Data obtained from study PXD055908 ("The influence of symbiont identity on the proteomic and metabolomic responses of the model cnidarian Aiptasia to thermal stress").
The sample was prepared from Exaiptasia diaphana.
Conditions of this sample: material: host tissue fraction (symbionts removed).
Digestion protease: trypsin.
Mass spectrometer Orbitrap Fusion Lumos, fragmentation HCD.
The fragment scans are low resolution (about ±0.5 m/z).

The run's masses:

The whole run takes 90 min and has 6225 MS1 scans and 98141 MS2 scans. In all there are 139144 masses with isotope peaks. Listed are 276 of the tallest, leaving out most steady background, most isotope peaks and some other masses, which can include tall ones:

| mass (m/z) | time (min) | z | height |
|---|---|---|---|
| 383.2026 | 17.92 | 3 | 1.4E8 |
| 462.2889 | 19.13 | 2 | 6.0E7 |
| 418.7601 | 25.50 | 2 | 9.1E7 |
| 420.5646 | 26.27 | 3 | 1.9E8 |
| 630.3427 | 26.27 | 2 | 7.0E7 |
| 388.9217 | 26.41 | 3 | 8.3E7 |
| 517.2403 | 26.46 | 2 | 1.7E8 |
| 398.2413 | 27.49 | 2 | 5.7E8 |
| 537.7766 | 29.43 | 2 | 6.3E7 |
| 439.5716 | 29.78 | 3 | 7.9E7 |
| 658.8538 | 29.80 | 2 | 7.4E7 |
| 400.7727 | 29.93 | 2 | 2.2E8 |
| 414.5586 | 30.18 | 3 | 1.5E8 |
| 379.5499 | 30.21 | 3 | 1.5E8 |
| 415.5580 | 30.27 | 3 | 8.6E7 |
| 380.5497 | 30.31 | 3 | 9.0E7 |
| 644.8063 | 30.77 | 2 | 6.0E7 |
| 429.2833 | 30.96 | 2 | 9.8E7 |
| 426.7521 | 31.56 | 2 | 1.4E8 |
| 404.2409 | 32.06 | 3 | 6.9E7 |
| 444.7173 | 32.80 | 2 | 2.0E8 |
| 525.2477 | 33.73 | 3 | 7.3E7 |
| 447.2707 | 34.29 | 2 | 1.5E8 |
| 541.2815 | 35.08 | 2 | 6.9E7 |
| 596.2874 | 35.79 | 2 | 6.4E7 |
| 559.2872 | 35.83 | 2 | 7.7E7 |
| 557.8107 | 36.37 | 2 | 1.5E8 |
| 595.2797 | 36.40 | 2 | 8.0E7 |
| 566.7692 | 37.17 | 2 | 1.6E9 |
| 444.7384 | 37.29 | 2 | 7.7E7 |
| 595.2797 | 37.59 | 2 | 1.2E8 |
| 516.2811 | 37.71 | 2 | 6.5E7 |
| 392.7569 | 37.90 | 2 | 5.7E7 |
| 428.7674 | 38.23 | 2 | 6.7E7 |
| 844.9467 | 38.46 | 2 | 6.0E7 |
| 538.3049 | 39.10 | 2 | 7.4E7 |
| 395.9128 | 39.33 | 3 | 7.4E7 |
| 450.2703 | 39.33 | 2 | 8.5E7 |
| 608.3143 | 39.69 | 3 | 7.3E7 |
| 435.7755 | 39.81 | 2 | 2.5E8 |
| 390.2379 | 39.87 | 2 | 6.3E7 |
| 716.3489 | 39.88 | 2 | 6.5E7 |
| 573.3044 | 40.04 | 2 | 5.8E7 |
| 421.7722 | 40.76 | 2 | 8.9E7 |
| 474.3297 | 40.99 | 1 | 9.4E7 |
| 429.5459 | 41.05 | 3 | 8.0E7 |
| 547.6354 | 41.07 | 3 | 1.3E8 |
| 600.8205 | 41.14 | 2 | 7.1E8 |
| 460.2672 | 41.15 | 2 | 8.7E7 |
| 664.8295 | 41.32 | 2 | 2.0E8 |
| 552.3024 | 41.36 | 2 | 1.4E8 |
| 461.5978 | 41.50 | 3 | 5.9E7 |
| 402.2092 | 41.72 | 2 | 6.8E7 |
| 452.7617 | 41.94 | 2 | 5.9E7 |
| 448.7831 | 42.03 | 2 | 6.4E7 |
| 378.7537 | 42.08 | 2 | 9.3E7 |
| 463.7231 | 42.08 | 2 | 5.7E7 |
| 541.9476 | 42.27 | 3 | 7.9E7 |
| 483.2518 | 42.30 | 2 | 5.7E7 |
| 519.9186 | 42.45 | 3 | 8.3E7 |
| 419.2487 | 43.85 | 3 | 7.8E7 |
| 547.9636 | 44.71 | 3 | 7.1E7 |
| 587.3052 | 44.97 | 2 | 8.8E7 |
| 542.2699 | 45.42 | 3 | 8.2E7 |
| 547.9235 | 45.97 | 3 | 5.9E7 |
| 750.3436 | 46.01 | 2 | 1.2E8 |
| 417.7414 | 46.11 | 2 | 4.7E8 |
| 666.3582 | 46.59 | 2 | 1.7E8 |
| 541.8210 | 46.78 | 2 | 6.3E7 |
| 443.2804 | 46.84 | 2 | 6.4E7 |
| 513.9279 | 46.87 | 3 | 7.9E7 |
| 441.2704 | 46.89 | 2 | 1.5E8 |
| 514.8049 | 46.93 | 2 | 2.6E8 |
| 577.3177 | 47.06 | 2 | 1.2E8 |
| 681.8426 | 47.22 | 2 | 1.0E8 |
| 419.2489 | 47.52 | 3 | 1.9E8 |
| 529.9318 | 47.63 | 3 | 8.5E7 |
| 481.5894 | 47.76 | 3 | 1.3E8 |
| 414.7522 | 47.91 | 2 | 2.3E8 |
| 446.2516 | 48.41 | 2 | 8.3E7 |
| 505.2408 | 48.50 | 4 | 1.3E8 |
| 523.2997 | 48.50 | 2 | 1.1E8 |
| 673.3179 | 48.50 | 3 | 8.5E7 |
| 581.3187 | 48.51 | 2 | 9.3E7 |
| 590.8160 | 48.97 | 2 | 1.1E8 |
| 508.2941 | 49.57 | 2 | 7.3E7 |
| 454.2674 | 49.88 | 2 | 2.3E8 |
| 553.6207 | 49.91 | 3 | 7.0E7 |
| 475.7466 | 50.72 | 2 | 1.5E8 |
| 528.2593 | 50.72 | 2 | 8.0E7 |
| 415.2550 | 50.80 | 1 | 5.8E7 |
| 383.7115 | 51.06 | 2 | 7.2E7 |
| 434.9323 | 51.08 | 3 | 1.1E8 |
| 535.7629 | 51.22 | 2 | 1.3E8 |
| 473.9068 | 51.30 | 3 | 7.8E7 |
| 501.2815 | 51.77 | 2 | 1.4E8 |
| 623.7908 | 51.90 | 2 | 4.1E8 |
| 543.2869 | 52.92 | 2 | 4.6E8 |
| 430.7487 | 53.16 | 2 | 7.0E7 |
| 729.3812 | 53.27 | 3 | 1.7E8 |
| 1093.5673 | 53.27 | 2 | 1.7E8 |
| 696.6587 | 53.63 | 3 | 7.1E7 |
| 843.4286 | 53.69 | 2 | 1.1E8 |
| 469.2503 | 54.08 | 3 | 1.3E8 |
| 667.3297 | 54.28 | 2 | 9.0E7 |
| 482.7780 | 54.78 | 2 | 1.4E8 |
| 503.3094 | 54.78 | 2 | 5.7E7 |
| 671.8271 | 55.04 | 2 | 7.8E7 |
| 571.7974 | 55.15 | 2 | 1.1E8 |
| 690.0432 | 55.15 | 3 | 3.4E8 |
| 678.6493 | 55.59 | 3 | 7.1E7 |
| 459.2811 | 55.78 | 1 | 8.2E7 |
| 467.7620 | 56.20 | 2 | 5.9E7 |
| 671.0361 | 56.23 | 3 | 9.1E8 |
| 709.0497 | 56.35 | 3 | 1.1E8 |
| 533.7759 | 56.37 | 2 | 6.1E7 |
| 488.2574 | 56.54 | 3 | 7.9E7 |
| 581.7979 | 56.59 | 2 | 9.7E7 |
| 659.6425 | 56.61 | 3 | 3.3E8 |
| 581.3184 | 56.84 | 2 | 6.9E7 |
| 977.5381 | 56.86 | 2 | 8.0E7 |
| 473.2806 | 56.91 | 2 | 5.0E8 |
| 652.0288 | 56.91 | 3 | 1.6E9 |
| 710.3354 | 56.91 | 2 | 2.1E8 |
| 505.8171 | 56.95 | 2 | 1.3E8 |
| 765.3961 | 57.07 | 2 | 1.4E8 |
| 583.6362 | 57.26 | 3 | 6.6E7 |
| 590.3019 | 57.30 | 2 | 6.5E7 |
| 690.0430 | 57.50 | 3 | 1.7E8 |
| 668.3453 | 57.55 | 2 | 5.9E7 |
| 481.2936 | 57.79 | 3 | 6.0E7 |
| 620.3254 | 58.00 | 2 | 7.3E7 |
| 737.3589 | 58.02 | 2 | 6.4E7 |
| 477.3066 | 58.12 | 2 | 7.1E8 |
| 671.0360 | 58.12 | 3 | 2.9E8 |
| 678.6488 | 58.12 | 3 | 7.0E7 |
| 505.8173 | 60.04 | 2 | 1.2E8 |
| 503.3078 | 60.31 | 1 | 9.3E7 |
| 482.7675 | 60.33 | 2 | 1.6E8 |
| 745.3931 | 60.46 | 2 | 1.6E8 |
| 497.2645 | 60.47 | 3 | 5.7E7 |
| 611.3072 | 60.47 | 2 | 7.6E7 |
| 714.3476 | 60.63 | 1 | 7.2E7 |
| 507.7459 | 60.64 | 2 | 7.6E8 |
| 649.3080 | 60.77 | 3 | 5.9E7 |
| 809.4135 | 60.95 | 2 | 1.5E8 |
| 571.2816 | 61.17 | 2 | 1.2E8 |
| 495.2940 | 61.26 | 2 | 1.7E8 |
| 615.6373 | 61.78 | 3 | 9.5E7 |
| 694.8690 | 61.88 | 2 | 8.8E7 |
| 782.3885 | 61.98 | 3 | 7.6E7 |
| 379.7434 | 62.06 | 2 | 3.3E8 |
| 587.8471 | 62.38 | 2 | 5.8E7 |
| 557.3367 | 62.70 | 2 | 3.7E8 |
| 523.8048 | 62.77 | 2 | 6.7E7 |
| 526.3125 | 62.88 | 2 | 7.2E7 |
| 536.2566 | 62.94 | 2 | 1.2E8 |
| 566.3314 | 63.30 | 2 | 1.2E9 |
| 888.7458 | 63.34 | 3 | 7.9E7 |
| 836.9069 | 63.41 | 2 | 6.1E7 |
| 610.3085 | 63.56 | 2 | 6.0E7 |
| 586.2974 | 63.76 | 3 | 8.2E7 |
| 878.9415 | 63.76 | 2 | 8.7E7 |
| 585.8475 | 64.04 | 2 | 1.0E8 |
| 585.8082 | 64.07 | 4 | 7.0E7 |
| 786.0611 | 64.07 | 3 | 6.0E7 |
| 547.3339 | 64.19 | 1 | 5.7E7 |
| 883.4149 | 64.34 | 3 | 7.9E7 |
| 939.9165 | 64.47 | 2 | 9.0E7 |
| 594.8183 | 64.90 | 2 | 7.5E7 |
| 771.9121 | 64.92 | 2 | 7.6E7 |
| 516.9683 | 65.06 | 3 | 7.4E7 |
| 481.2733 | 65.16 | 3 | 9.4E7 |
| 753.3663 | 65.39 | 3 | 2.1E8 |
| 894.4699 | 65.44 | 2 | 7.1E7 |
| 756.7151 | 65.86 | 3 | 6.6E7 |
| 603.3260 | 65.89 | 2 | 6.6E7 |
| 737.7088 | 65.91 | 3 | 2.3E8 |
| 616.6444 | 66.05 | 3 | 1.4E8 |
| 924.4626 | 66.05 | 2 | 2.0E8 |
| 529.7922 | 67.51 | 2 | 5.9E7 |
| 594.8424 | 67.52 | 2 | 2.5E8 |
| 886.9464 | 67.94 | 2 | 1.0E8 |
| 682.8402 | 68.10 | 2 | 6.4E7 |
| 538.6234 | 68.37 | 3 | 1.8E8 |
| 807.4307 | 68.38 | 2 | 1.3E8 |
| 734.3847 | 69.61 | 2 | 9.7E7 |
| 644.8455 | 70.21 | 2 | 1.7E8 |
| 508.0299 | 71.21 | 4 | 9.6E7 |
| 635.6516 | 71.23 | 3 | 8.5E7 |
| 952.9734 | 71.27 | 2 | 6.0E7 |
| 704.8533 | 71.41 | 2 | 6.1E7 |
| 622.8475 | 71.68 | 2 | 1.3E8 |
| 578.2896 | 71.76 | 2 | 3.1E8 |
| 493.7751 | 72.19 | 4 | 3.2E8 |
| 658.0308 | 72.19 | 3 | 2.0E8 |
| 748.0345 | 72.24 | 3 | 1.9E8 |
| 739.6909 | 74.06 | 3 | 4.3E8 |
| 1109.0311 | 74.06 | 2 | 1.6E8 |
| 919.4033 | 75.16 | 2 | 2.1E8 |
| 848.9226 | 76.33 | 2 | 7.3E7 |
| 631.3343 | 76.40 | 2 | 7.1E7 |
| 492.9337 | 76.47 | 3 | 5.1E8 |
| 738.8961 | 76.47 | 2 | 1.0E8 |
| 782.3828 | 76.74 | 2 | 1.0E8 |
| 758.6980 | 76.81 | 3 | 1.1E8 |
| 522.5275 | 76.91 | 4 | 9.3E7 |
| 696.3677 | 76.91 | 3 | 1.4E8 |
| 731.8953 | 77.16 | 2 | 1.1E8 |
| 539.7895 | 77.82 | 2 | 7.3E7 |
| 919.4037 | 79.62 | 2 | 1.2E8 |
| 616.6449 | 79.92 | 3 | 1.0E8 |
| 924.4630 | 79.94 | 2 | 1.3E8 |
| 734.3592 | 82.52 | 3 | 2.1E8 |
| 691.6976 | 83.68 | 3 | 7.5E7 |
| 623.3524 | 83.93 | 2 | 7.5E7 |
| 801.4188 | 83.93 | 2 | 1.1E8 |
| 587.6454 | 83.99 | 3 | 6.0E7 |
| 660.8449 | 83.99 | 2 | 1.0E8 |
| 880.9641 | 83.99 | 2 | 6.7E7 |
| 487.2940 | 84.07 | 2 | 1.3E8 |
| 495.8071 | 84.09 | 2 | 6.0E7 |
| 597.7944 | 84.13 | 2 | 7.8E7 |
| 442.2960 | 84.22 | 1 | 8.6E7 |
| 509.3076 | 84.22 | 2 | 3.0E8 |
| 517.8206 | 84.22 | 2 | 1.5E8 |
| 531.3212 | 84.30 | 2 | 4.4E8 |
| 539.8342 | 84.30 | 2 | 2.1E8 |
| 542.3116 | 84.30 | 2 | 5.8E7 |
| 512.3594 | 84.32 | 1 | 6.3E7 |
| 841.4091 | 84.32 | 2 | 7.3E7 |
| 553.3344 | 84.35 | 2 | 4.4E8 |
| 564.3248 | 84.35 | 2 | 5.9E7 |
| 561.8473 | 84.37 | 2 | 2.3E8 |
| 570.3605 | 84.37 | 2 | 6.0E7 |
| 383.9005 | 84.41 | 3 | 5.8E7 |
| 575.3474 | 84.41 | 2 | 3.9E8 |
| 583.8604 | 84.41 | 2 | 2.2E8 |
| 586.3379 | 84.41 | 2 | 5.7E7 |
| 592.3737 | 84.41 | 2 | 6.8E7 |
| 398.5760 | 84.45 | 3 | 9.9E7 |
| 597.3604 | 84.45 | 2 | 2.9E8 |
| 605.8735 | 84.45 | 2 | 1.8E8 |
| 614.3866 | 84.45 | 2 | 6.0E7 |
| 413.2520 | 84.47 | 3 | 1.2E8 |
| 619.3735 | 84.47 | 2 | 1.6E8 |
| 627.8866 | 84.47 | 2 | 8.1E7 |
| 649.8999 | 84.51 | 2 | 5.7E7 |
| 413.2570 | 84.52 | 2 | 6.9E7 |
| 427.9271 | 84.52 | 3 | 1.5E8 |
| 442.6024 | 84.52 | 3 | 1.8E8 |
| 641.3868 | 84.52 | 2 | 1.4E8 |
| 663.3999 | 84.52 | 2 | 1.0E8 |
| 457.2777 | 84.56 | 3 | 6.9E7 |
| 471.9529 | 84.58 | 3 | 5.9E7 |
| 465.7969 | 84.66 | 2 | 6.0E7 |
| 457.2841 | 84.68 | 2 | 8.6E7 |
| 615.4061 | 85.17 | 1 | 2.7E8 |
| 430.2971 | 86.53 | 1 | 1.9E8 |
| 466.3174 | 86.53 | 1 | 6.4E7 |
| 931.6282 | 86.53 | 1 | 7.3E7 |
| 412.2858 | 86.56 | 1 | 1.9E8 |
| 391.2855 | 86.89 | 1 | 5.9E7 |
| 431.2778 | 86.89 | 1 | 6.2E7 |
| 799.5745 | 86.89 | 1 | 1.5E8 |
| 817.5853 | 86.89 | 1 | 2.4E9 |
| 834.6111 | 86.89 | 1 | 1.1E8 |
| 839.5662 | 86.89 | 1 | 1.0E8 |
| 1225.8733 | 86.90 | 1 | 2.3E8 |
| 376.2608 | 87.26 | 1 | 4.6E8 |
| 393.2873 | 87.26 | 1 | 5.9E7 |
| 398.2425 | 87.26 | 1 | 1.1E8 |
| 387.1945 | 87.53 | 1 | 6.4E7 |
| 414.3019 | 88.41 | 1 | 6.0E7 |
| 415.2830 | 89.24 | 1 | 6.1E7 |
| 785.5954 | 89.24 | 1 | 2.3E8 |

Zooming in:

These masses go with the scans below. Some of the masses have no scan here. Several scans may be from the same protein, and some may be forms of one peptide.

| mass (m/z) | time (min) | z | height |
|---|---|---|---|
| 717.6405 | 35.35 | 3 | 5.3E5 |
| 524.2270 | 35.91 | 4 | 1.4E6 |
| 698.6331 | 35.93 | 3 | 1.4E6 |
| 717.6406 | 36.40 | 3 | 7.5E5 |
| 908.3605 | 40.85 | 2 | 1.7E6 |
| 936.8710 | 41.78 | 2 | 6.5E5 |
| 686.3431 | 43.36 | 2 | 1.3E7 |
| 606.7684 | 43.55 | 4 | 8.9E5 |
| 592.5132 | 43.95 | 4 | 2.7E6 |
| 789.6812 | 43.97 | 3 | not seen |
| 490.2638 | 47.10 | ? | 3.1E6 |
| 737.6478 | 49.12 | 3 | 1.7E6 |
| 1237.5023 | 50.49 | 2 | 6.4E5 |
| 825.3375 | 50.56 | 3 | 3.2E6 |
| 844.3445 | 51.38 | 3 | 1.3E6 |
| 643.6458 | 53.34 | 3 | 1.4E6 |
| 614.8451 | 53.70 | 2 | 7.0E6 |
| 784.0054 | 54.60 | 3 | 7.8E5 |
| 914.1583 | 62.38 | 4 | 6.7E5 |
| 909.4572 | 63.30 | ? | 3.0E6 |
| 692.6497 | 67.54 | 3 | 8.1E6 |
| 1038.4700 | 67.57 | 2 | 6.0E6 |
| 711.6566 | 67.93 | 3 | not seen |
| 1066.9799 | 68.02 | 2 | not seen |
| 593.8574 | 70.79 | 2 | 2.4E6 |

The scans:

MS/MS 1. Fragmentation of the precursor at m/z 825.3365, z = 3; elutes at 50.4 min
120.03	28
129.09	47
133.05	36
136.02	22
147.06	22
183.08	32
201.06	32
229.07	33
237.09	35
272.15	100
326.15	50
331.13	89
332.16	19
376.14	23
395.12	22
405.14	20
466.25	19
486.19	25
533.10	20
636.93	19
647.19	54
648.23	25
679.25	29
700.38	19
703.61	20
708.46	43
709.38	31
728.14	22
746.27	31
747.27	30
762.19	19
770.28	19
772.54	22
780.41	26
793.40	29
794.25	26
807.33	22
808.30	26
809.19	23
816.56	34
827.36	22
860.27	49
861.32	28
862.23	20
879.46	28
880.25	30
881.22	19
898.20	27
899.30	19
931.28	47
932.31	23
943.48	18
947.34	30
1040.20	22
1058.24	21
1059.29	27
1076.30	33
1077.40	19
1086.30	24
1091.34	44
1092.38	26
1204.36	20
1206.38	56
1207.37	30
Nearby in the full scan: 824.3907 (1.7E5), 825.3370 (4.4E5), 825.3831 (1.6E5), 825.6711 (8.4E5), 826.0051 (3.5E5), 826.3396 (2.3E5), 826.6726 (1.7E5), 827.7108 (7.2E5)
Leading candidate: TYDEC(+57.02)GTAC(+57.02)PLDC(+57.02)ANVNSDPSK, probability 99%
Assignments: y1 = 147.06; y3 = 331.13; y5 = 533.10; y6 = 647.19; y7 = 746.27; y8 = 860.27; y9 = 931.28; y9 2+ = 466.25; y10 = 1091.34; y11 = 1206.38; y13 2+ = 708.46; b8 = 898.20; b9 = 1058.24; y1-H2O = 129.09; b8-H2O = 880.25; b9-H2O = 1040.20; a2 = 237.09; imm Y = 136.02; y6 iso1 = 648.23; y8 iso1 = 861.32; b8-H2O iso1 = 881.22; b8 iso1 = 899.30; y9 iso1 = 932.31; y10 iso1 = 1092.38; y11 iso1 = 1207.37

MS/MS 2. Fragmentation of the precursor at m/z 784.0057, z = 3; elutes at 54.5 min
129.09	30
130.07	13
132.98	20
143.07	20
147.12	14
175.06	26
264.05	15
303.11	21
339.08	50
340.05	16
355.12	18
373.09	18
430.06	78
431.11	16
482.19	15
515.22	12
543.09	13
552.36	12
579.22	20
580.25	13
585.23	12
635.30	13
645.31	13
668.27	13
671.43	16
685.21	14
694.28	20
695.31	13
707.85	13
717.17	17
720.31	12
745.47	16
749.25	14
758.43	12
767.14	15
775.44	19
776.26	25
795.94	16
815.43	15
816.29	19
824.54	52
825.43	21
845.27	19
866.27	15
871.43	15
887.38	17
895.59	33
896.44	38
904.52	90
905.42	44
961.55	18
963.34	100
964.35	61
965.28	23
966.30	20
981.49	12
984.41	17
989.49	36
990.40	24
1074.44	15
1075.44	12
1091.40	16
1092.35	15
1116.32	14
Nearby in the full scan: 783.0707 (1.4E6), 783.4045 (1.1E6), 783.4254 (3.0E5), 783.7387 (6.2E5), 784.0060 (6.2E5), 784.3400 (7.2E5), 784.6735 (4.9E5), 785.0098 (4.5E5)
Leading candidate: (-17.03)-QTC(+57.02)GLC(+57.02)GTFNHQPGDDFEKR, probability 99%
Assignments: y1 = 175.06; y2 = 303.11; y4 = 579.22; y5 = 694.28; y7 = 866.27; y8 = 963.34; y8 2+ = 482.19; y9 = 1091.40; y12 2+ = 745.47; y13 2+ = 795.94; y14 2+ = 824.54; y15 2+ = 904.52; y17 2+ = 989.49; b3 = 373.09; b4 = 430.06; b5 = 543.09; y9-NH3 = 1074.44; b6-H2O or b12-H2O 2+ = 685.21; b4 iso1 = 431.11; y8 iso1 = 964.35; y9-NH3 iso1 = 1075.44

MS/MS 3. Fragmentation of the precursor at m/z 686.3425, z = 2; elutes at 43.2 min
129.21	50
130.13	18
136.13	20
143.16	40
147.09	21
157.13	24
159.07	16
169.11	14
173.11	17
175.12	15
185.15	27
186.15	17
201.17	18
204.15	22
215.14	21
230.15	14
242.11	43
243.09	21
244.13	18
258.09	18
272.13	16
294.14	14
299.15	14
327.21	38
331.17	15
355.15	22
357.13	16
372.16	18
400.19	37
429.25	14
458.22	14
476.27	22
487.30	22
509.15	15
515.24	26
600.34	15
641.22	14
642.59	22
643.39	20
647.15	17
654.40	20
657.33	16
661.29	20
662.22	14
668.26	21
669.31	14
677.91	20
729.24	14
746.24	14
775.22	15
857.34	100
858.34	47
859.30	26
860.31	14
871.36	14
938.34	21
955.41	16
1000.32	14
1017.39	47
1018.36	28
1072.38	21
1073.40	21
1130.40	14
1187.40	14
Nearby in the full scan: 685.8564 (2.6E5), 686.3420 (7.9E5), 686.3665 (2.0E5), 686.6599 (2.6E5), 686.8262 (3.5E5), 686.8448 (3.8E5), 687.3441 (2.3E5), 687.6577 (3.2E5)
Leading candidate: SPGLC(+57.02)PVTC(+57.02)PVGK, probability 99%
Assignments: y1 = 147.09; y2 = 204.15; y4 = 400.19; y6 = 661.29; y6 2+ = 331.17; y8 = 857.34; y8 2+ = 429.25; y9 = 1017.39; y10 = 1130.40; b2 = 185.15; b3 = 242.11; b4 = 355.15; b5 = 515.24; y1-H2O = 129.21; a2 = 157.13; a4 = 327.21; a5 = 487.30; y8 iso1 = 858.34; y9 iso1 = 1018.36

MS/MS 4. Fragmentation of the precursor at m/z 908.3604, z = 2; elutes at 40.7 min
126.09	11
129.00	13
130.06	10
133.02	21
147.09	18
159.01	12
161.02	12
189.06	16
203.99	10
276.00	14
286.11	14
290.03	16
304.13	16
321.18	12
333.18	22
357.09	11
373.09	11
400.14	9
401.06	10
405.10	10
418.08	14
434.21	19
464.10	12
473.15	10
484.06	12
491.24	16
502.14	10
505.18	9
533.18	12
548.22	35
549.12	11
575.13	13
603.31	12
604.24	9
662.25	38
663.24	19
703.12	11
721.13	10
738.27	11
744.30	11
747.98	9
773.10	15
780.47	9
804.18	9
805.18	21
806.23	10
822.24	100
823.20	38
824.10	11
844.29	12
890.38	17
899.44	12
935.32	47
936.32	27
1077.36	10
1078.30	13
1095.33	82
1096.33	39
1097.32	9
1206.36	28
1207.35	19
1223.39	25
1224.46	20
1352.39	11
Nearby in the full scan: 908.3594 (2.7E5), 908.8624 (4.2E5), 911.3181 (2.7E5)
Leading candidate: TSDC(+57.02)EQC(+57.02)IC(+57.02)NGGTWK, probability 99%
Assignments: y1 = 147.09; y2 = 333.18; y3 = 434.21; y4 = 491.24; y5 = 548.22; y6 = 662.25; y7 = 822.24; y8 = 935.32; y9 = 1095.33; y10 = 1223.39; y11 = 1352.39; b2 = 189.06; b3 = 304.13; b4 = 464.10; b6 = 721.13; y1-H2O = 129.00; b3-H2O = 286.11; b5-H2O = 575.13; b6-H2O = 703.12; a2 = 161.02; a3 = 276.00; precursor-H2O 2+ = 899.44; imm W = 159.01; y5 iso1 = 549.12; y6 iso1 = 663.24; y7 iso1 = 823.20; y8 iso1 = 936.32; y9 iso1 = 1096.33; y10 iso1 = 1224.46

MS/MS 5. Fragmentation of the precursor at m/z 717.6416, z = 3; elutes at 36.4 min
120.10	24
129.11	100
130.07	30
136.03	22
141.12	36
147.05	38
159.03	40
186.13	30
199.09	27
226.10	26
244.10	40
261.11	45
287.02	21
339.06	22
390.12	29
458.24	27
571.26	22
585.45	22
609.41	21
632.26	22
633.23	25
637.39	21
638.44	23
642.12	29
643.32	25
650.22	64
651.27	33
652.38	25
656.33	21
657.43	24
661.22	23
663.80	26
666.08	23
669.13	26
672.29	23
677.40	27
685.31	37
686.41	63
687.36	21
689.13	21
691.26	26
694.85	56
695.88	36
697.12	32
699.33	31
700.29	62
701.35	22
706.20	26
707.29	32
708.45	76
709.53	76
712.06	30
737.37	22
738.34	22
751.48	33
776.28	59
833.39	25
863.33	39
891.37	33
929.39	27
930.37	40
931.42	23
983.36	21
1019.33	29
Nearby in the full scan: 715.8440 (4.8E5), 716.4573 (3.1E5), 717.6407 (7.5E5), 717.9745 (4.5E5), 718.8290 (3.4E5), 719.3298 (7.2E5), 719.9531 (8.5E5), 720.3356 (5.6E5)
Leading candidate: (+57.02)-KEDC(+57.02)SC(+57.02)WHNNIPYENK, probability 70%; alternatively something else, probability 30%
Assignments: y1 = 147.05; y2 = 261.11; y3 = 390.12; y5 = 650.22; y15 2+ = 983.36; b1 = 186.13; b5 = 677.40; b5 2+ = 339.06; b10 2+ = 694.85; b11 2+ = 751.48; b15 3+ = 669.13; y1-H2O = 129.11; y5-H2O = 632.26; y5-NH3 = 633.23; imm Y = 136.03; imm W = 159.03; y5 iso1 = 651.27

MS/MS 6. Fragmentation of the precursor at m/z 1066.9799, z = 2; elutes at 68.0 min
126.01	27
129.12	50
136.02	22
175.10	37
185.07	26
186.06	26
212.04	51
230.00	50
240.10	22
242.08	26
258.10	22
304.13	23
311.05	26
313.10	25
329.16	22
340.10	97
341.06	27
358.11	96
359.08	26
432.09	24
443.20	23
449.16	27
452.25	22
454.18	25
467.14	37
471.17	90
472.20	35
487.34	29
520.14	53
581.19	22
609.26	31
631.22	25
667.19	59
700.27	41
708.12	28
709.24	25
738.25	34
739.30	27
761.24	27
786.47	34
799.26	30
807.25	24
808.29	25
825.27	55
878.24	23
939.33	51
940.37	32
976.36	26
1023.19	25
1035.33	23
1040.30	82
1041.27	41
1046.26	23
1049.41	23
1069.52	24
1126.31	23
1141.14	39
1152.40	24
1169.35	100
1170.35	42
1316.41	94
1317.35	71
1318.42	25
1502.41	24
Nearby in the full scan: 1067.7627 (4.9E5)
Leading candidate: (+57.02)-ATQLC(+57.02)SVFETNSAFANC(+57.02)R, probability 90%
Assignments: y1 = 175.10; y3 = 449.16; y4 = 520.14; y5 = 667.19; y6 = 738.25; y7 = 825.27; y8 = 939.33; y9 = 1040.30; y10 = 1169.35; y11 = 1316.41; b1 = 129.12; b2 = 230.00; b3 = 358.11; b4 = 471.17; b5 = 631.22; y3-NH3 = 432.09; y7-H2O = 807.25; y7-NH3 = 808.29; y10-NH3 = 1152.40; b2-H2O = 212.04; b3-H2O = 340.10; b4-NH3 = 454.18; b6-H2O = 700.27; b7-H2O = 799.26; a4 = 443.20; b3 iso1 = 359.08; b4 iso1 = 472.20; y8 iso1 = 940.37; y9 iso1 = 1041.27; y10 iso1 = 1170.35; y11 iso1 = 1317.35

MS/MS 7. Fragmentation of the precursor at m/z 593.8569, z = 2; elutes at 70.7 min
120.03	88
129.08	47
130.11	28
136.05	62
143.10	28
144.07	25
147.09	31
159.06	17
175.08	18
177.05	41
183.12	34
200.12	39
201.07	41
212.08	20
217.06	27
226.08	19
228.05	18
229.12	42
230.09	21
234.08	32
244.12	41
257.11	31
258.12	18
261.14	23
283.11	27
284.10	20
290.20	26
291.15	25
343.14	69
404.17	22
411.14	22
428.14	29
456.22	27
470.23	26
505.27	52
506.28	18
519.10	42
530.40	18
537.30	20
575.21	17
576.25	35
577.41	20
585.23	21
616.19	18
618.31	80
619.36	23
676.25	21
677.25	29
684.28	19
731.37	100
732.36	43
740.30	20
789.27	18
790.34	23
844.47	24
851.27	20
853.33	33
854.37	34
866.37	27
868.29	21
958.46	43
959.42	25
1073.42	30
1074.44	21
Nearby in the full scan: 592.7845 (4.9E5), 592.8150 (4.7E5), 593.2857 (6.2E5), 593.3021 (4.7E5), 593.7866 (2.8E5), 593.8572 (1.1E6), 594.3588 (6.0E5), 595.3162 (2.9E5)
Leading candidate: LDNLLITLGSK, probability 99%
Assignments: y1 = 147.09; y2 = 234.08; y3 = 291.15; y4 = 404.17; y5 = 505.27; y6 = 618.31; y7 = 731.37; y8 = 844.47; y9 = 958.46; y10 = 1073.42; y10 2+ = 537.30; b2 = 229.12; b3 = 343.14; b4 = 456.22; y1-H2O = 129.08; y2-NH3 = 217.06; a2 = 201.07; a4 = 428.14; y5 iso1 = 506.28; y6 iso1 = 619.36; y7 iso1 = 732.36; y9 iso1 = 959.42; y10 iso1 = 1074.44

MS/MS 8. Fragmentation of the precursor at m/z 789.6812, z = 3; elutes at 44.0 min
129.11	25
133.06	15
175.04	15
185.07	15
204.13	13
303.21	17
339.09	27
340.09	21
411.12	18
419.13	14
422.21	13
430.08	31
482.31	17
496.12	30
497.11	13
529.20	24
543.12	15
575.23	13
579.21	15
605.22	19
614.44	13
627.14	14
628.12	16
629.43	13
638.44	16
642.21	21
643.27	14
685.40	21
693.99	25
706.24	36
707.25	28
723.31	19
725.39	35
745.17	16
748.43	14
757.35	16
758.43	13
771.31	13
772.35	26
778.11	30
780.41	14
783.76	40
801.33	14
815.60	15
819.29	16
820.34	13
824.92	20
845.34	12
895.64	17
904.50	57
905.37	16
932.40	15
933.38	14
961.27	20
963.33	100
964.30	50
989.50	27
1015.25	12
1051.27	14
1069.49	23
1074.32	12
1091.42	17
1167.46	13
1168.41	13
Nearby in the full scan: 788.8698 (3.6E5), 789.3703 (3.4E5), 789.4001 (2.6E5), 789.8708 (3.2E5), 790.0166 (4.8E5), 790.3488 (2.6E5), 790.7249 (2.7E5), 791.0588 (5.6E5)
Against scan 2, the neutral mass is about 17.03 Da heavier. The peaks in common include scan 2's y1, y2, y4, y8, y8 2+, y9, y15 2+ and y17 2+.
Leading candidate: QTC(+57.02)GLC(+57.02)GTFNHQPGDDFEKR, probability 99%
Assignments: y1 = 175.04; y2 = 303.21; y4 = 579.21; y8 = 963.33; y8 2+ = 482.31; y9 = 1091.42; y15 2+ = 904.50; y16 2+ = 961.27; y17 2+ = 989.50; y18 2+ = 1069.49; b4-NH3 = 430.08; precursor-H2O 3+ = 783.76; y8 iso1 = 964.30

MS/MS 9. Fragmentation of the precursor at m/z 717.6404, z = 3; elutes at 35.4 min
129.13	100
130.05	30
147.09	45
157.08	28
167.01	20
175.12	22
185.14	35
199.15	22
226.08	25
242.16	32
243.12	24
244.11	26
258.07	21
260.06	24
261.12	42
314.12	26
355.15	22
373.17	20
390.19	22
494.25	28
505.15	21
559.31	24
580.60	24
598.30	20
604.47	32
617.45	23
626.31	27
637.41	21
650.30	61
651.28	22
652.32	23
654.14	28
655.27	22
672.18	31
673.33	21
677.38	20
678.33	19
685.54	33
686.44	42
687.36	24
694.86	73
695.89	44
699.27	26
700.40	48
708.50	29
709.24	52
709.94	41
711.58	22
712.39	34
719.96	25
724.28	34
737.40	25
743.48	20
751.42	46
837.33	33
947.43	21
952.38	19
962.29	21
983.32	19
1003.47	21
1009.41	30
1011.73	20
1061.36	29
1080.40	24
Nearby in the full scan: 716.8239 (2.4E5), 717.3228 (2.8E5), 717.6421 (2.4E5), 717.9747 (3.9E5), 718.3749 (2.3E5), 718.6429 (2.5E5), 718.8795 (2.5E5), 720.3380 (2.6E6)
Leading candidate: KEDC(+57.02)SC(+57.02)WH(+57.02)NNIPYENK, probability 50%; alternatively KED(+57.02)C(+57.02)SC(+57.02)WHNNIPYENK, probability 20%; alternatively something else, probability 30%
The doubt is over which residue is modified.
Assignments (first sequence): y1 = 147.09; y2 = 261.12; y3 = 390.19; y5 = 650.30; y10 2+ = 686.44; y14 2+ = 947.43; b2 = 258.07; b3 = 373.17; b8 2+ = 580.60; b10 2+ = 694.86; b11 2+ = 751.42; y1-H2O = 129.13; y2-NH3 = 244.11; b3-H2O = 355.15; y5 iso1 = 651.28

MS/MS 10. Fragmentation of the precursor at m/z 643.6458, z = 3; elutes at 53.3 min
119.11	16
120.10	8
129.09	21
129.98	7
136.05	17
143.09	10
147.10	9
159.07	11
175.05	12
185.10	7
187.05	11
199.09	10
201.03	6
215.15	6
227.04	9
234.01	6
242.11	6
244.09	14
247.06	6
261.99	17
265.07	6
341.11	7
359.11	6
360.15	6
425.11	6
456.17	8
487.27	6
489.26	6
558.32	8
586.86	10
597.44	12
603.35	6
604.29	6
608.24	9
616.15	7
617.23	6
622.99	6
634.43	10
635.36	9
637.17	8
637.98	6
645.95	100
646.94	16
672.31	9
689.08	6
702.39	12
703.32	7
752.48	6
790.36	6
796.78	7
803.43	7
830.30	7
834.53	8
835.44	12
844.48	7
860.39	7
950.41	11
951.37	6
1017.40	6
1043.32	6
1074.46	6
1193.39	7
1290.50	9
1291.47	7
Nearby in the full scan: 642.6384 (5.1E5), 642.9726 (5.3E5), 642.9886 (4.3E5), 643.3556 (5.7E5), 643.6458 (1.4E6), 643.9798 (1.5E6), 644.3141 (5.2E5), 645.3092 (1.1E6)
Leading candidate: TC(+57.02)YTLPGE(+57.02)DYNAALKR, probability 65%; alternatively TC(+57.02)YTLPGED(+57.02)YNAALKR, probability 10%; alternatively something else, probability 25%
The doubt is over which residue is modified.
Assignments (first sequence): y1 = 175.05; y4 = 487.27; y5 = 558.32; y6 = 672.31; y7 = 835.44; y8 = 950.41; y10 = 1193.39; y10 2+ = 597.44; y11 = 1290.50; y11 2+ = 645.95; y12 2+ = 702.39; y14 2+ = 834.53; b2 = 261.99; b3 = 425.11; a2 = 234.01; y4 2+ or b2-H2O = 244.09; imm Y = 136.05; y8 iso1 = 951.37; y11 iso1 = 1291.47

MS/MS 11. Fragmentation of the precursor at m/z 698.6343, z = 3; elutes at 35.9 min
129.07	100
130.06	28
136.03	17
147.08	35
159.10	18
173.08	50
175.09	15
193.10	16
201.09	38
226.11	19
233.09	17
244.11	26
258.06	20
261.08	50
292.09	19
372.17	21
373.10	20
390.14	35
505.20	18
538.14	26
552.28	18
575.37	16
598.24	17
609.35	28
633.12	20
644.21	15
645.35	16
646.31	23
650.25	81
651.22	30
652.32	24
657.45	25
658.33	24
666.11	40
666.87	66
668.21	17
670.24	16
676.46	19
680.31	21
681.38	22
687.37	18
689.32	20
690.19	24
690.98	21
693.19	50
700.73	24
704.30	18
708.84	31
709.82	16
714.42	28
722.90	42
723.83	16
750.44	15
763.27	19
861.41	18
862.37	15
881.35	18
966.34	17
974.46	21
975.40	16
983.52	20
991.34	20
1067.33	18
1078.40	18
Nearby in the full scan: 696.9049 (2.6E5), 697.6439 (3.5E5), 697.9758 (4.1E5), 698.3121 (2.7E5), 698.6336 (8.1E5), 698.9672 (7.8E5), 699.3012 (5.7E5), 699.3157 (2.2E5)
Leading candidate: KEDC(+57.02)SC(+57.02)WHNNIPYENK, probability 99%
Assignments: y1 = 147.08; y2 = 261.08; y3 = 390.14; y5 = 650.25; y6 = 763.27; y8 = 991.34; y13 2+ = 861.41; y15 2+ = 983.52; b2 = 258.06; b7 = 966.34; b8 2+ = 552.28; b9 2+ = 609.35; b10 2+ = 666.11; b11 2+ = 722.90; y1-H2O = 129.07; y2-NH3 = 244.11; y3-H2O = 372.17; a4 = 505.20; imm Y = 136.03; imm W = 159.10; y5 iso1 = 651.22

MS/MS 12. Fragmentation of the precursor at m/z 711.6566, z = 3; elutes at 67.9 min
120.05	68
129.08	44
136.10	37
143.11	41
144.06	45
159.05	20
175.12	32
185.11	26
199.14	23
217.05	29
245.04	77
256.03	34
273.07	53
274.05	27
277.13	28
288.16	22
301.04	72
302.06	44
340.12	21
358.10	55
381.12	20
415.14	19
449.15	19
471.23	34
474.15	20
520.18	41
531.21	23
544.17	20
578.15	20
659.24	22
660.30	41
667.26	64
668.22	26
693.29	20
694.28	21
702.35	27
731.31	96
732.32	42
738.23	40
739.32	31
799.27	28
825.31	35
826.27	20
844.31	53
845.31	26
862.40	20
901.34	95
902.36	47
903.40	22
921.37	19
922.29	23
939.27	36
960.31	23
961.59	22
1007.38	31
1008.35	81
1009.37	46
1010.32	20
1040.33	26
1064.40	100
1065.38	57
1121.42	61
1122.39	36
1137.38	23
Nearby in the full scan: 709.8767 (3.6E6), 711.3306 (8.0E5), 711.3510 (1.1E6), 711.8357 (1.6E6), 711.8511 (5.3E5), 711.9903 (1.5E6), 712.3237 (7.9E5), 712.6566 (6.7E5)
Same neutral mass as scan 6, at another charge and at about the same time. The peaks in common include scan 6's y1, y3, y4, y5, y6, y7, y8 and y9.
Leading candidate: (+57.02)-ATQLC(+57.02)SVFETNSAFANC(+57.02)R, probability 80%; alternatively something else, probability 20%
Assignments: y1 = 175.12; y3 = 449.15; y4 = 520.18; y5 = 667.26; y6 = 738.23; y7 = 825.31; y8 = 939.27; y9 = 1040.33; y11 2+ = 659.24; b1 = 129.08; b3 = 358.10; b4 = 471.23; y8-H2O = 921.37; y8-NH3 = 922.29; b3-H2O = 340.12; imm F = 120.05; y5 iso1 = 668.22; y7 iso1 = 826.27

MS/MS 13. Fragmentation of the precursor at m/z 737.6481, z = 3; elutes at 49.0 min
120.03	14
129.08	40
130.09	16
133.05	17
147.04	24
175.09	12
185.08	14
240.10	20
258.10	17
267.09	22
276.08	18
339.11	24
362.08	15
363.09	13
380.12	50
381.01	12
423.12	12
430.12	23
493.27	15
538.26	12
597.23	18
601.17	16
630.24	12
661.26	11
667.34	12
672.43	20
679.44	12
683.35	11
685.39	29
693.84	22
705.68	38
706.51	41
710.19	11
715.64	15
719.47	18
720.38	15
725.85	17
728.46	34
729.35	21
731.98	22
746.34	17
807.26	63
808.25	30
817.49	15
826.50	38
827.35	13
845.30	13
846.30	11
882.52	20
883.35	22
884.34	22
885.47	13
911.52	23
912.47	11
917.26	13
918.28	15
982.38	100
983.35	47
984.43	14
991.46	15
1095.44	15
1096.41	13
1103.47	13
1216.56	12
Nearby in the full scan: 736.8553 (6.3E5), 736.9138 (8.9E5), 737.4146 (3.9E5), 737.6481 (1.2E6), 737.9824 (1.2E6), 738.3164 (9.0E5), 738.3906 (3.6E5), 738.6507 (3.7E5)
Compared with scan 8, this peptide measures about 156.10 Da lighter. Moved by the same mass, divided by the ion's charge: that scan's y2 to 147.04 (y1 here), y4 to 423.12 (y3 here), y8 to 807.26 (y7 here), y15 2+ to 826.50 (y14 2+ here), y16 2+ to 883.35 (y15 2+ here).
Leading candidate: QTC(+57.02)GLC(+57.02)GTFNHQPGDDFEK, probability 99%
Assignments: y1 = 147.04; y2 = 276.08; y3 = 423.12; y4 = 538.26; y6 = 710.19; y7 = 807.26; y11 2+ = 667.34; y13 2+ = 746.34; y14 2+ = 826.50; y15 2+ = 883.35; y16 2+ = 911.52; y17 2+ = 991.46; y1-H2O = 129.08; y2-H2O = 258.10; y8-H2O = 917.26; y8-NH3 = 918.28; y17-H2O 2+ = 982.38; b4-NH3 = 430.12; b12-H2O 2+ = 693.84; a3 = 362.08; precursor-H2O 3+ = 731.98; imm F = 120.03; y7 iso1 = 808.25

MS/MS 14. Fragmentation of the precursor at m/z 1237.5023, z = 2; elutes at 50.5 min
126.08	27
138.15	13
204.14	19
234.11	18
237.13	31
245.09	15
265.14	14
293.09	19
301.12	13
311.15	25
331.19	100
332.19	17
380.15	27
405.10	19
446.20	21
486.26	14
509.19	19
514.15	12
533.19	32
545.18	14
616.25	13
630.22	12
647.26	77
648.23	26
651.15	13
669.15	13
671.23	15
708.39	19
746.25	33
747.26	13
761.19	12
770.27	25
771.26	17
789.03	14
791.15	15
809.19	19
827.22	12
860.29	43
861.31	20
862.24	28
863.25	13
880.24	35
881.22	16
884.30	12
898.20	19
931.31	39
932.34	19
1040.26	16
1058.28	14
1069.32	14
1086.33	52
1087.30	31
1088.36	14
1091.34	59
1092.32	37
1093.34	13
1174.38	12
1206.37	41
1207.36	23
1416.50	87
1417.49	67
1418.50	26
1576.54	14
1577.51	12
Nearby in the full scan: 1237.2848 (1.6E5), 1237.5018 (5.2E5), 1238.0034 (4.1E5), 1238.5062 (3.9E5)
The same neutral mass as scan 1, at another charge and at about the same time. Recurring here: scan 1's y3, y5, y6, y7, y8, y9, y10 and y11.
Leading candidate: TYDEC(+57.02)GTAC(+57.02)PLDC(+57.02)ANVNSDPSK, probability 99%
Assignments: y2 = 234.11; y3 = 331.19; y4 = 446.20; y5 = 533.19; y6 = 647.26; y7 = 746.25; y8 = 860.29; y9 = 931.31; y10 = 1091.34; y11 = 1206.37; y13 = 1416.50; y14 = 1576.54; y14 2+ = 789.03; b2 = 265.14; b3 = 380.15; b4 = 509.19; b5 = 669.15; b7 = 827.22; b8 = 898.20; b9 = 1058.28; y6-NH3 = 630.22; b5-H2O = 651.15; b7-H2O = 809.19; b8-H2O = 880.24; b9-H2O = 1040.26; a2 = 237.13; y6 iso1 = 648.23; y7 iso1 = 747.26; y8 iso1 = 861.31; b8-H2O iso1 = 881.22; y9 iso1 = 932.34; y10 iso1 = 1092.32; y11 iso1 = 1207.36; y13 iso1 = 1417.49; y14 iso1 = 1577.51

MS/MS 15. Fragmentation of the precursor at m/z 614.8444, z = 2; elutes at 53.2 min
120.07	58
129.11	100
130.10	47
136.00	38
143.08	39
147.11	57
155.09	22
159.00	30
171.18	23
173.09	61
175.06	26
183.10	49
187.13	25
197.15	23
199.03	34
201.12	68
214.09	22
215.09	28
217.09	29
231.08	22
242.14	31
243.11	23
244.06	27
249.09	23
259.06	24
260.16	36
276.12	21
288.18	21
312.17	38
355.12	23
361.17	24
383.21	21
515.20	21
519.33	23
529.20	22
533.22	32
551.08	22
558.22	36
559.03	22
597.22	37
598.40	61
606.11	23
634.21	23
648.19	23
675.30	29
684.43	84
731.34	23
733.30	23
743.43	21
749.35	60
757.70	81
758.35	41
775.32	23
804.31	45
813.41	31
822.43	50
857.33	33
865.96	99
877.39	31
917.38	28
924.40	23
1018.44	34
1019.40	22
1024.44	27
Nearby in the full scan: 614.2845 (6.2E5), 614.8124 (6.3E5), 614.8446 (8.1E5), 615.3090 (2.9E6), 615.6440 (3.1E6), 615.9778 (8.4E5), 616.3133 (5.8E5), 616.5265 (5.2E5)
Leading candidate: LPTLAVDSGEVK, probability 90%
Assignments: y1 = 147.11; y5 = 519.33; y6 = 634.21; y7 = 733.30; y8 = 804.31; y9 = 917.38; y10 = 1018.44; y11 2+ = 558.22; b3 = 312.17; y1-H2O = 129.11; a2 = 183.10; precursor-H2O 2+ = 606.11; y10 iso1 = 1019.40

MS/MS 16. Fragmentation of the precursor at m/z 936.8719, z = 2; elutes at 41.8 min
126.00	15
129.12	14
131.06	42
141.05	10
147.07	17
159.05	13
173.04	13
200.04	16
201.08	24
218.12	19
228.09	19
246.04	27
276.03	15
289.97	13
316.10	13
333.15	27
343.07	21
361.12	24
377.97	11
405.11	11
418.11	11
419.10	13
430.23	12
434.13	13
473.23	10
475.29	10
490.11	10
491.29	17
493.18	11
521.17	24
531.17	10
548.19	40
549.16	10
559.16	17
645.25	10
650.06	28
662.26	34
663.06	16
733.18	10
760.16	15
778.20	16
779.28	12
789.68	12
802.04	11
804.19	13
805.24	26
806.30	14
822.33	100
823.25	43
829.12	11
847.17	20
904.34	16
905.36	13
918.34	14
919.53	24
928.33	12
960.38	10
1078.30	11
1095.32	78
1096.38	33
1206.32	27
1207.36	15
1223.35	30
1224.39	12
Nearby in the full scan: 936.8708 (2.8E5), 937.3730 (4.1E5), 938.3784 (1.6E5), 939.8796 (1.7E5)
Compared with scan 4, this peptide measures about 57.02 Da heavier. Shared peaks include scan 4's y2, y3, y4, y5, y6, y7, y9 and y10. Shifted by that mass: that scan's b2 to 246.04, b3 to 361.12, b4 to 521.17, b6 to 778.20.
Leading candidate: (+57.02)-TSDC(+57.02)EQC(+57.02)IC(+57.02)NGGTWK, probability 75%; alternatively something else, probability 25%
Assignments: y1 = 147.07; y2 = 333.15; y3 = 434.13; y4 = 491.29; y5 = 548.19; y6 = 662.26; y7 = 822.33; y9 = 1095.32; y10 = 1223.35; b2 = 246.04; b3 = 361.12; b4 = 521.17; b5 = 650.06; b6 = 778.20; y1-H2O = 129.12; y2-NH3 = 316.10; y4-H2O = 473.23; y5-NH3 = 531.17; y6-NH3 = 645.25; y8-NH3 = 918.34; b2-H2O = 228.09; b3-H2O = 343.07; b6-H2O = 760.16; a1 = 131.06; a2 = 218.12; a4 = 493.18; y7-NH3 or y13-H2O 2+ = 805.24; y5 iso1 = 549.16; y6 iso1 = 663.06; y7 iso1 = 823.25; y9 iso1 = 1096.38; y10 iso1 = 1224.39

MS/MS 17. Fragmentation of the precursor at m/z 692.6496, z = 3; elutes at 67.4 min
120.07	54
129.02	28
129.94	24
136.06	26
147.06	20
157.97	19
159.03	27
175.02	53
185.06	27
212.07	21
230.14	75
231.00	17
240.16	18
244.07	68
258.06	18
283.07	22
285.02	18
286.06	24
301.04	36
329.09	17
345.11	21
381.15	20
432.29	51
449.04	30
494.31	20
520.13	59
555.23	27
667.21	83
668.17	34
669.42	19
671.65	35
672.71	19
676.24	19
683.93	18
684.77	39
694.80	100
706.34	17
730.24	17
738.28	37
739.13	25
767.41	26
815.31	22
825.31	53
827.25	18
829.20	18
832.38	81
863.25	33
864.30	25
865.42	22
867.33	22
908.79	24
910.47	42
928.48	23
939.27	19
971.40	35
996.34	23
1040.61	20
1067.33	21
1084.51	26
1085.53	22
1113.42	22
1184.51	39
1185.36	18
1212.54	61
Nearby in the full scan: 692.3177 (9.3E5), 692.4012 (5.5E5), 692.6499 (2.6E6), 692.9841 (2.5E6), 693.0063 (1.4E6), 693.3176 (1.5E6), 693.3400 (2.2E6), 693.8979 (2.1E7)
Relative to scan 6, the neutral mass is about 57.02 Da lighter. Recurring here: that scan's y1, y3, y4, y5, y6, y7 and y8. Moved by the same mass: scan 6's b3 to 301.04.
Leading candidate: ATQLC(+57.02)SVFETNSAFANC(+57.02)R, probability 99%
Assignments: y1 = 175.02; y3 = 449.04; y4 = 520.13; y5 = 667.21; y6 = 738.28; y7 = 825.31; y8 = 939.27; b3 = 301.04; y1-NH3 = 157.97; b3-H2O = 283.07; imm F = 120.07; y5 iso1 = 668.17

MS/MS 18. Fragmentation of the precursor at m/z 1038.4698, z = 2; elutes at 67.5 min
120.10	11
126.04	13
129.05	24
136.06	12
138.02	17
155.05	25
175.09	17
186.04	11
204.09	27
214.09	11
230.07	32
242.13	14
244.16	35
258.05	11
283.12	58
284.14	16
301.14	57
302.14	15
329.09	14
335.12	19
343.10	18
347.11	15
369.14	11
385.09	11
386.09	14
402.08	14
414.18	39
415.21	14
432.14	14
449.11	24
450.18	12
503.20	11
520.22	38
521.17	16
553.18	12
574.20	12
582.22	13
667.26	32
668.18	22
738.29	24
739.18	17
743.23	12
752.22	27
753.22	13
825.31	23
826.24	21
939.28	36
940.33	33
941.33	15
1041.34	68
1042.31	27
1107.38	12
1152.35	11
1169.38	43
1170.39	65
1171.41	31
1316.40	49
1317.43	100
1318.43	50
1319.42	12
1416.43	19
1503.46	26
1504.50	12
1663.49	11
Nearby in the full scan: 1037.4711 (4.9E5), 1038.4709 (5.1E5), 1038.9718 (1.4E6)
The same neutral mass as scan 17, at another charge and at about the same time. The peaks in common include that scan's b3, y1, y3, y4, y5, y6, y7 and y8.
Leading candidate: ATQLC(+57.02)SVFETNSAFANC(+57.02)R, probability 99%
Assignments: y1 = 175.09; y2 = 335.12; y3 = 449.11; y4 = 520.22; y5 = 667.26; y6 = 738.29; y7 = 825.31; y8 = 939.28; y10 = 1169.38; y11 = 1316.40; b3 = 301.14; b4 = 414.18; b5 = 574.20; y3-NH3 = 432.14; y4-NH3 = 503.20; y10-NH3 = 1152.35; b2-H2O = 155.05; b3-H2O = 283.12; b7-NH3 = 743.23; a4 = 386.09; imm F = 120.10; b4 iso1 = 415.21; y4 iso1 = 521.17

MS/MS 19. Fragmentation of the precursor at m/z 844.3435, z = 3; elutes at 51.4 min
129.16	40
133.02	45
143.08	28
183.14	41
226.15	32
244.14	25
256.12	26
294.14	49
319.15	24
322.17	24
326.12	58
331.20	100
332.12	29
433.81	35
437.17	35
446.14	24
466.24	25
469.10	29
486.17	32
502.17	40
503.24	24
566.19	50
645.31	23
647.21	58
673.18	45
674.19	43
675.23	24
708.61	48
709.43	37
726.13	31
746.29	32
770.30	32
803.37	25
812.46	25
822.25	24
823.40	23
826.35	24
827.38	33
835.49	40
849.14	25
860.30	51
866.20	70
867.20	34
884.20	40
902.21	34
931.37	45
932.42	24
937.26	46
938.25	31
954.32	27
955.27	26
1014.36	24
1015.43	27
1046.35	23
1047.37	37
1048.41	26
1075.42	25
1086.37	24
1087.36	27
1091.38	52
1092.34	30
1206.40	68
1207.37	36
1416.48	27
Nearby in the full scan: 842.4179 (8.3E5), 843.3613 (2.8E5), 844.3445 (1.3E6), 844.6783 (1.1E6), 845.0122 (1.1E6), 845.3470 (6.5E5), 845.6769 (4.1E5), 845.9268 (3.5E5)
Relative to scan 14, this peptide measures about 57.02 Da heavier. Shared peaks include that scan's y4, y6, y7, y8, y9, y10, y11 and y13. Shifted by that mass: that scan's b2 to 322.17, b3 to 437.17, b4 to 566.19, b5 to 726.13, b7 to 884.20.
Leading candidate: (+57.02)-TYDEC(+57.02)GTAC(+57.02)PLDC(+57.02)ANVNSDPSK, probability 60%; alternatively TYD(+57.02)EC(+57.02)GTAC(+57.02)PLDC(+57.02)ANVNSDPSK, probability 5%; alternatively something else, probability 35%
The doubt is over which residue is modified.
Assignments (first sequence): y3 = 331.20; y4 = 446.14; y6 = 647.21; y7 = 746.29; y8 = 860.30; y9 = 931.37; y9 2+ = 466.24; y10 = 1091.38; y11 = 1206.40; y13 = 1416.48; y13 2+ = 708.61; b2 = 322.17; b3 = 437.17; b4 = 566.19; b5 = 726.13; b7 = 884.20; b7-H2O = 866.20; b8-H2O = 937.26; b14-H2O 2+ = 827.38; a2 = 294.14; a9 = 1087.36; b7-H2O iso1 = 867.20; y9 iso1 = 932.42; b8-H2O iso1 = 938.25; y10 iso1 = 1092.34; y11 iso1 = 1207.37

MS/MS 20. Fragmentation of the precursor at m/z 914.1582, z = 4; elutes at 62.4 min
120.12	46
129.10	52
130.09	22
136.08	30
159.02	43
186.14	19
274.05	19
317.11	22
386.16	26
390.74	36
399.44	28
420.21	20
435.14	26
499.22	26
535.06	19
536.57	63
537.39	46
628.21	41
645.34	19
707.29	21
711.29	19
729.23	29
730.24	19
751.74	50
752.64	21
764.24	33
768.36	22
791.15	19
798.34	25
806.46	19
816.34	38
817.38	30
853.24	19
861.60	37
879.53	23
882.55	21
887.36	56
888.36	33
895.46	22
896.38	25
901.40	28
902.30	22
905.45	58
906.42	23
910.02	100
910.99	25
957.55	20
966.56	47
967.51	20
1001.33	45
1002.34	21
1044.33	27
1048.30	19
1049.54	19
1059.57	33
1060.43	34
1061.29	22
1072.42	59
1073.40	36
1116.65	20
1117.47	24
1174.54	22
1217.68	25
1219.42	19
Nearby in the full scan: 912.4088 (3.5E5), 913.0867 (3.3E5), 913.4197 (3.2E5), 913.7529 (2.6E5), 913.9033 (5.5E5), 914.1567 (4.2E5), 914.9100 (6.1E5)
Leading candidate: RGGDIETSANAFSNDWISTKPTQDC(+57.02)HGGDDWSK as its M+1 isotope, probability 98%
Assignments: y3 = 420.21; y4 = 535.06; y6 = 707.29; y7 = 764.24; y8 = 901.40; y9 = 1061.29; y13 2+ = 751.74; y16 2+ = 910.02; y17 2+ = 966.56; y18 2+ = 1059.57; y19 2+ = 1117.47; y21 2+ = 1217.68; b3 2+ = 136.08; b4 = 386.16; b5 = 499.22; b6 = 628.21; b7 = 729.23; b8 = 816.34; b9 = 887.36; b10 = 1001.33; b11 = 1072.42; b11 2+ = 536.57; b12 = 1219.42; b15 2+ = 768.36; b16 2+ = 861.60; y9-NH3 = 1044.33; y17-H2O 2+ = 957.55; b8-H2O = 798.34; a2 = 186.14; a1 or y1-H2O = 129.10; b7-H2O or b14 2+ = 711.29; imm F = 120.12; imm W = 159.02; b9 iso1 = 888.36; b10 iso1 = 1002.34; b11 iso1 = 1073.40

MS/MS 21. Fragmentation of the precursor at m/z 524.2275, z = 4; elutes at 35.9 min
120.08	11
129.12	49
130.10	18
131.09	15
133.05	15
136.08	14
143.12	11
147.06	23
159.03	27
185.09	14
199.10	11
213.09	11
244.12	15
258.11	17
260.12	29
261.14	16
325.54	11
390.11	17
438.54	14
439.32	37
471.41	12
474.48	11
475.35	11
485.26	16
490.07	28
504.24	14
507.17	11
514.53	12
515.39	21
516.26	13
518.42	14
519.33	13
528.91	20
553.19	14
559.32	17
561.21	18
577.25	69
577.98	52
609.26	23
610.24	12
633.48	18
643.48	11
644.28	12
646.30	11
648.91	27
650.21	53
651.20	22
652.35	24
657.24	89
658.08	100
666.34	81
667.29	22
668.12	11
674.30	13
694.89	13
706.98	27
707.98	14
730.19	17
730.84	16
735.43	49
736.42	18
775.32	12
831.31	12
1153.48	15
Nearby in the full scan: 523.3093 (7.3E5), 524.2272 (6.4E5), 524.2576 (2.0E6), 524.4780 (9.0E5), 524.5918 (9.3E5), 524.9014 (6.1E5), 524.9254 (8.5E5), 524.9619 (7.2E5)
Same neutral mass as scan 11, at another charge and at about the same time. Shared peaks include scan 11's b2, b9 2+, b10 2+, y1, y3 and y5.
Leading candidate: KEDC(+57.02)SC(+57.02)WHNNIPYENK, probability 99%
Assignments: y1 = 147.06; y3 = 390.11; y4 = 553.19; y5 = 650.21; y10 2+ = 658.08; b2 = 258.11; b9 2+ = 609.26; b10 2+ = 666.34; y1-H2O = 129.12; y2-NH3 = 244.12; y7 2+ or y10 3+ = 439.32; imm Y = 136.08; imm W = 159.03; y5 iso1 = 651.20

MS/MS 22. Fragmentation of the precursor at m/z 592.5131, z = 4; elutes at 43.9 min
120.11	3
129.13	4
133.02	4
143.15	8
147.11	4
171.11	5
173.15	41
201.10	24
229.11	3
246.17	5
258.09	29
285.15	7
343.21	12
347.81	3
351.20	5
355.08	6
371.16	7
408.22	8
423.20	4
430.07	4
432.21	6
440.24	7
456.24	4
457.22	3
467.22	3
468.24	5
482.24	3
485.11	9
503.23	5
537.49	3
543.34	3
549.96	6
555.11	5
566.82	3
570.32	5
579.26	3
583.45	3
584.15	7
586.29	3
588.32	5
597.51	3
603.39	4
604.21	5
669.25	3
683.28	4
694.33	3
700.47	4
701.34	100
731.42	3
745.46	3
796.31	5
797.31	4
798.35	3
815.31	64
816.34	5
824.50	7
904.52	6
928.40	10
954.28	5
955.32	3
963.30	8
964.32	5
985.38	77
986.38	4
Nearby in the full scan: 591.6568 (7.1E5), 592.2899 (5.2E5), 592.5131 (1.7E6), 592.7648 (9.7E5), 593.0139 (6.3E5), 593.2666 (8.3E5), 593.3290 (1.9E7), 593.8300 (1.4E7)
Against scan 2, the neutral mass is about 17.03 Da heavier. Recurring here: that scan's y4, y5, y12 2+, y14 2+ and y15 2+.
Leading candidate: QTC(+57.02)GLC(+57.02)GTFNHQPGDDFEKR, probability 90%
Assignments: y3 = 432.21; y4 = 579.26; y5 = 694.33; y12 2+ = 745.46; y14 2+ = 824.50; y15 2+ = 904.52; y14-H2O 2+ = 815.31; imm F = 120.11

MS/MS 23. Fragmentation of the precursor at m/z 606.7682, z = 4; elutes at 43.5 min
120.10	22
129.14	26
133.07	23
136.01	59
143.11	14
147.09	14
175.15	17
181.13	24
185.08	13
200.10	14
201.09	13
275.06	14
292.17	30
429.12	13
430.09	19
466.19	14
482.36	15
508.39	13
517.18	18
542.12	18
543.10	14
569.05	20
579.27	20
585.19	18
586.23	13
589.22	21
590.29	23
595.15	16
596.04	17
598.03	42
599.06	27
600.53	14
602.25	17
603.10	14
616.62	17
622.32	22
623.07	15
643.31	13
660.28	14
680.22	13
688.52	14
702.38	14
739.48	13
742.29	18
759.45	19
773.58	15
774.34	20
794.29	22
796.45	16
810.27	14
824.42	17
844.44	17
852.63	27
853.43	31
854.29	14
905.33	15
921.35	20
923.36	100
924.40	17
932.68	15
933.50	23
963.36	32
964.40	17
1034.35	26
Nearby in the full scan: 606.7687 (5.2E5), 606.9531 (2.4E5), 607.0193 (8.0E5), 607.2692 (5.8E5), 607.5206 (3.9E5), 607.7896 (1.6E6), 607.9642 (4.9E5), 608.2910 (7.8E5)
Leading candidate: QTC(+57.02)GLC(+57.02)GTFNH(+57.02)QPGDDFEKR, probability 35%; alternatively something else, probability 65%
Assignments: y1 = 175.15; y4 = 579.27; y8 = 963.36; y8 2+ = 482.36; y10 2+ = 643.31; y13 2+ = 824.42; b16 2+ = 923.36; b4-NH3 = 430.09; imm F = 120.10; y8 iso1 = 964.40

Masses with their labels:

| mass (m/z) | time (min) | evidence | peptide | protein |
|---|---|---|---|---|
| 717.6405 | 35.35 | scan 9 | KEDC(+57.02)SC(+57.02)WH(+57.02)NNIPYENK (uncertain) | Uncharacterized protein (A0A913YQI2), if the peptide is right |
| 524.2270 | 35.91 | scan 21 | KEDC(+57.02)SC(+57.02)WHNNIPYENK | Uncharacterized protein (A0A913YQI2) |
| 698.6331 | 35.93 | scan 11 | KEDC(+57.02)SC(+57.02)WHNNIPYENK | Uncharacterized protein (A0A913YQI2) |
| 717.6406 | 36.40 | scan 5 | (+57.02)-KEDC(+57.02)SC(+57.02)WHNNIPYENK (uncertain) | Uncharacterized protein (A0A913YQI2), if the peptide is right |
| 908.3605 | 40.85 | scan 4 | TSDC(+57.02)EQC(+57.02)IC(+57.02)NGGTWK | Uncharacterized protein (A0A913YQI2) |
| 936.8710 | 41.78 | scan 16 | (+57.02)-TSDC(+57.02)EQC(+57.02)IC(+57.02)NGGTWK (uncertain) | Uncharacterized protein (A0A913YQI2), if the peptide is right |
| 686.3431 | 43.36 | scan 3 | SPGLC(+57.02)PVTC(+57.02)PVGK | Uncharacterized protein (A0A913YQI2) |
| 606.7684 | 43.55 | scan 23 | QTC(+57.02)GLC(+57.02)GTFNH(+57.02)QPGDDFEKR (only a guess) | Uncharacterized protein (A0A913YQI2), if the peptide is right |
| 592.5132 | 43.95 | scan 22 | QTC(+57.02)GLC(+57.02)GTFNHQPGDDFEKR | Uncharacterized protein (A0A913YQI2) |
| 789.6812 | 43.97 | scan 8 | QTC(+57.02)GLC(+57.02)GTFNHQPGDDFEKR | Uncharacterized protein (A0A913YQI2) |
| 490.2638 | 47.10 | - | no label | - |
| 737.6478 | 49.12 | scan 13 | QTC(+57.02)GLC(+57.02)GTFNHQPGDDFEK | Uncharacterized protein (A0A913YQI2) |
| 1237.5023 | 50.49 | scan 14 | TYDEC(+57.02)GTAC(+57.02)PLDC(+57.02)ANVNSDPSK | Uncharacterized protein (A0A913YQI2) |
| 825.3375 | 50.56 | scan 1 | TYDEC(+57.02)GTAC(+57.02)PLDC(+57.02)ANVNSDPSK | Uncharacterized protein (A0A913YQI2) |
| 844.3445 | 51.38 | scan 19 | (+57.02)-TYDEC(+57.02)GTAC(+57.02)PLDC(+57.02)ANVNSDPSK (uncertain) | Uncharacterized protein (A0A913YQI2), if the peptide is right |
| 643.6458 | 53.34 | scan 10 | TC(+57.02)YTLPGE(+57.02)DYNAALKR (uncertain) | Uncharacterized protein (A0A913YQI2), if the peptide is right |
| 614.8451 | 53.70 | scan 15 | LPTLAVDSGEVK | Uncharacterized protein (A0A913YQI2) |
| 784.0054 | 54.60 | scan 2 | (-17.03)-QTC(+57.02)GLC(+57.02)GTFNHQPGDDFEKR | Uncharacterized protein (A0A913YQI2) |
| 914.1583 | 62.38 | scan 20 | RGGDIETSANAFSNDWISTKPTQDC(+57.02)HGGDDWSK as its M+1 isotope | Uncharacterized protein (A0A913YQI2) |
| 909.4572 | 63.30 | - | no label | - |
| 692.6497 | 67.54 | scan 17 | ATQLC(+57.02)SVFETNSAFANC(+57.02)R | Uncharacterized protein (A0A913YQI2) |
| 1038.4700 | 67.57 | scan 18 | ATQLC(+57.02)SVFETNSAFANC(+57.02)R | Uncharacterized protein (A0A913YQI2) |
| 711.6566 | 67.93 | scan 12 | (+57.02)-ATQLC(+57.02)SVFETNSAFANC(+57.02)R (uncertain) | Uncharacterized protein (A0A913YQI2), if the peptide is right |
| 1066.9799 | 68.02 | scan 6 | (+57.02)-ATQLC(+57.02)SVFETNSAFANC(+57.02)R | Uncharacterized protein (A0A913YQI2) |
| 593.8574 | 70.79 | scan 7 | LDNLLITLGSK | Uncharacterized protein (A0A913YQI2) |

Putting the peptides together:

- Scans 1, 2, 3, 4, 6, 7, 8, 11, 13, 14, 15, 17, 18, 20, 21 and 22: 10 peptides of Uncharacterized protein (A0A913YQI2). These scans cover residues 738-755, 808-842, 867-882, 886-900, 967-977, 984-995 and 1041-1092 of its 2245 residues. Scans 5, 9, 10, 12, 16, 19 and 23 may belong here too.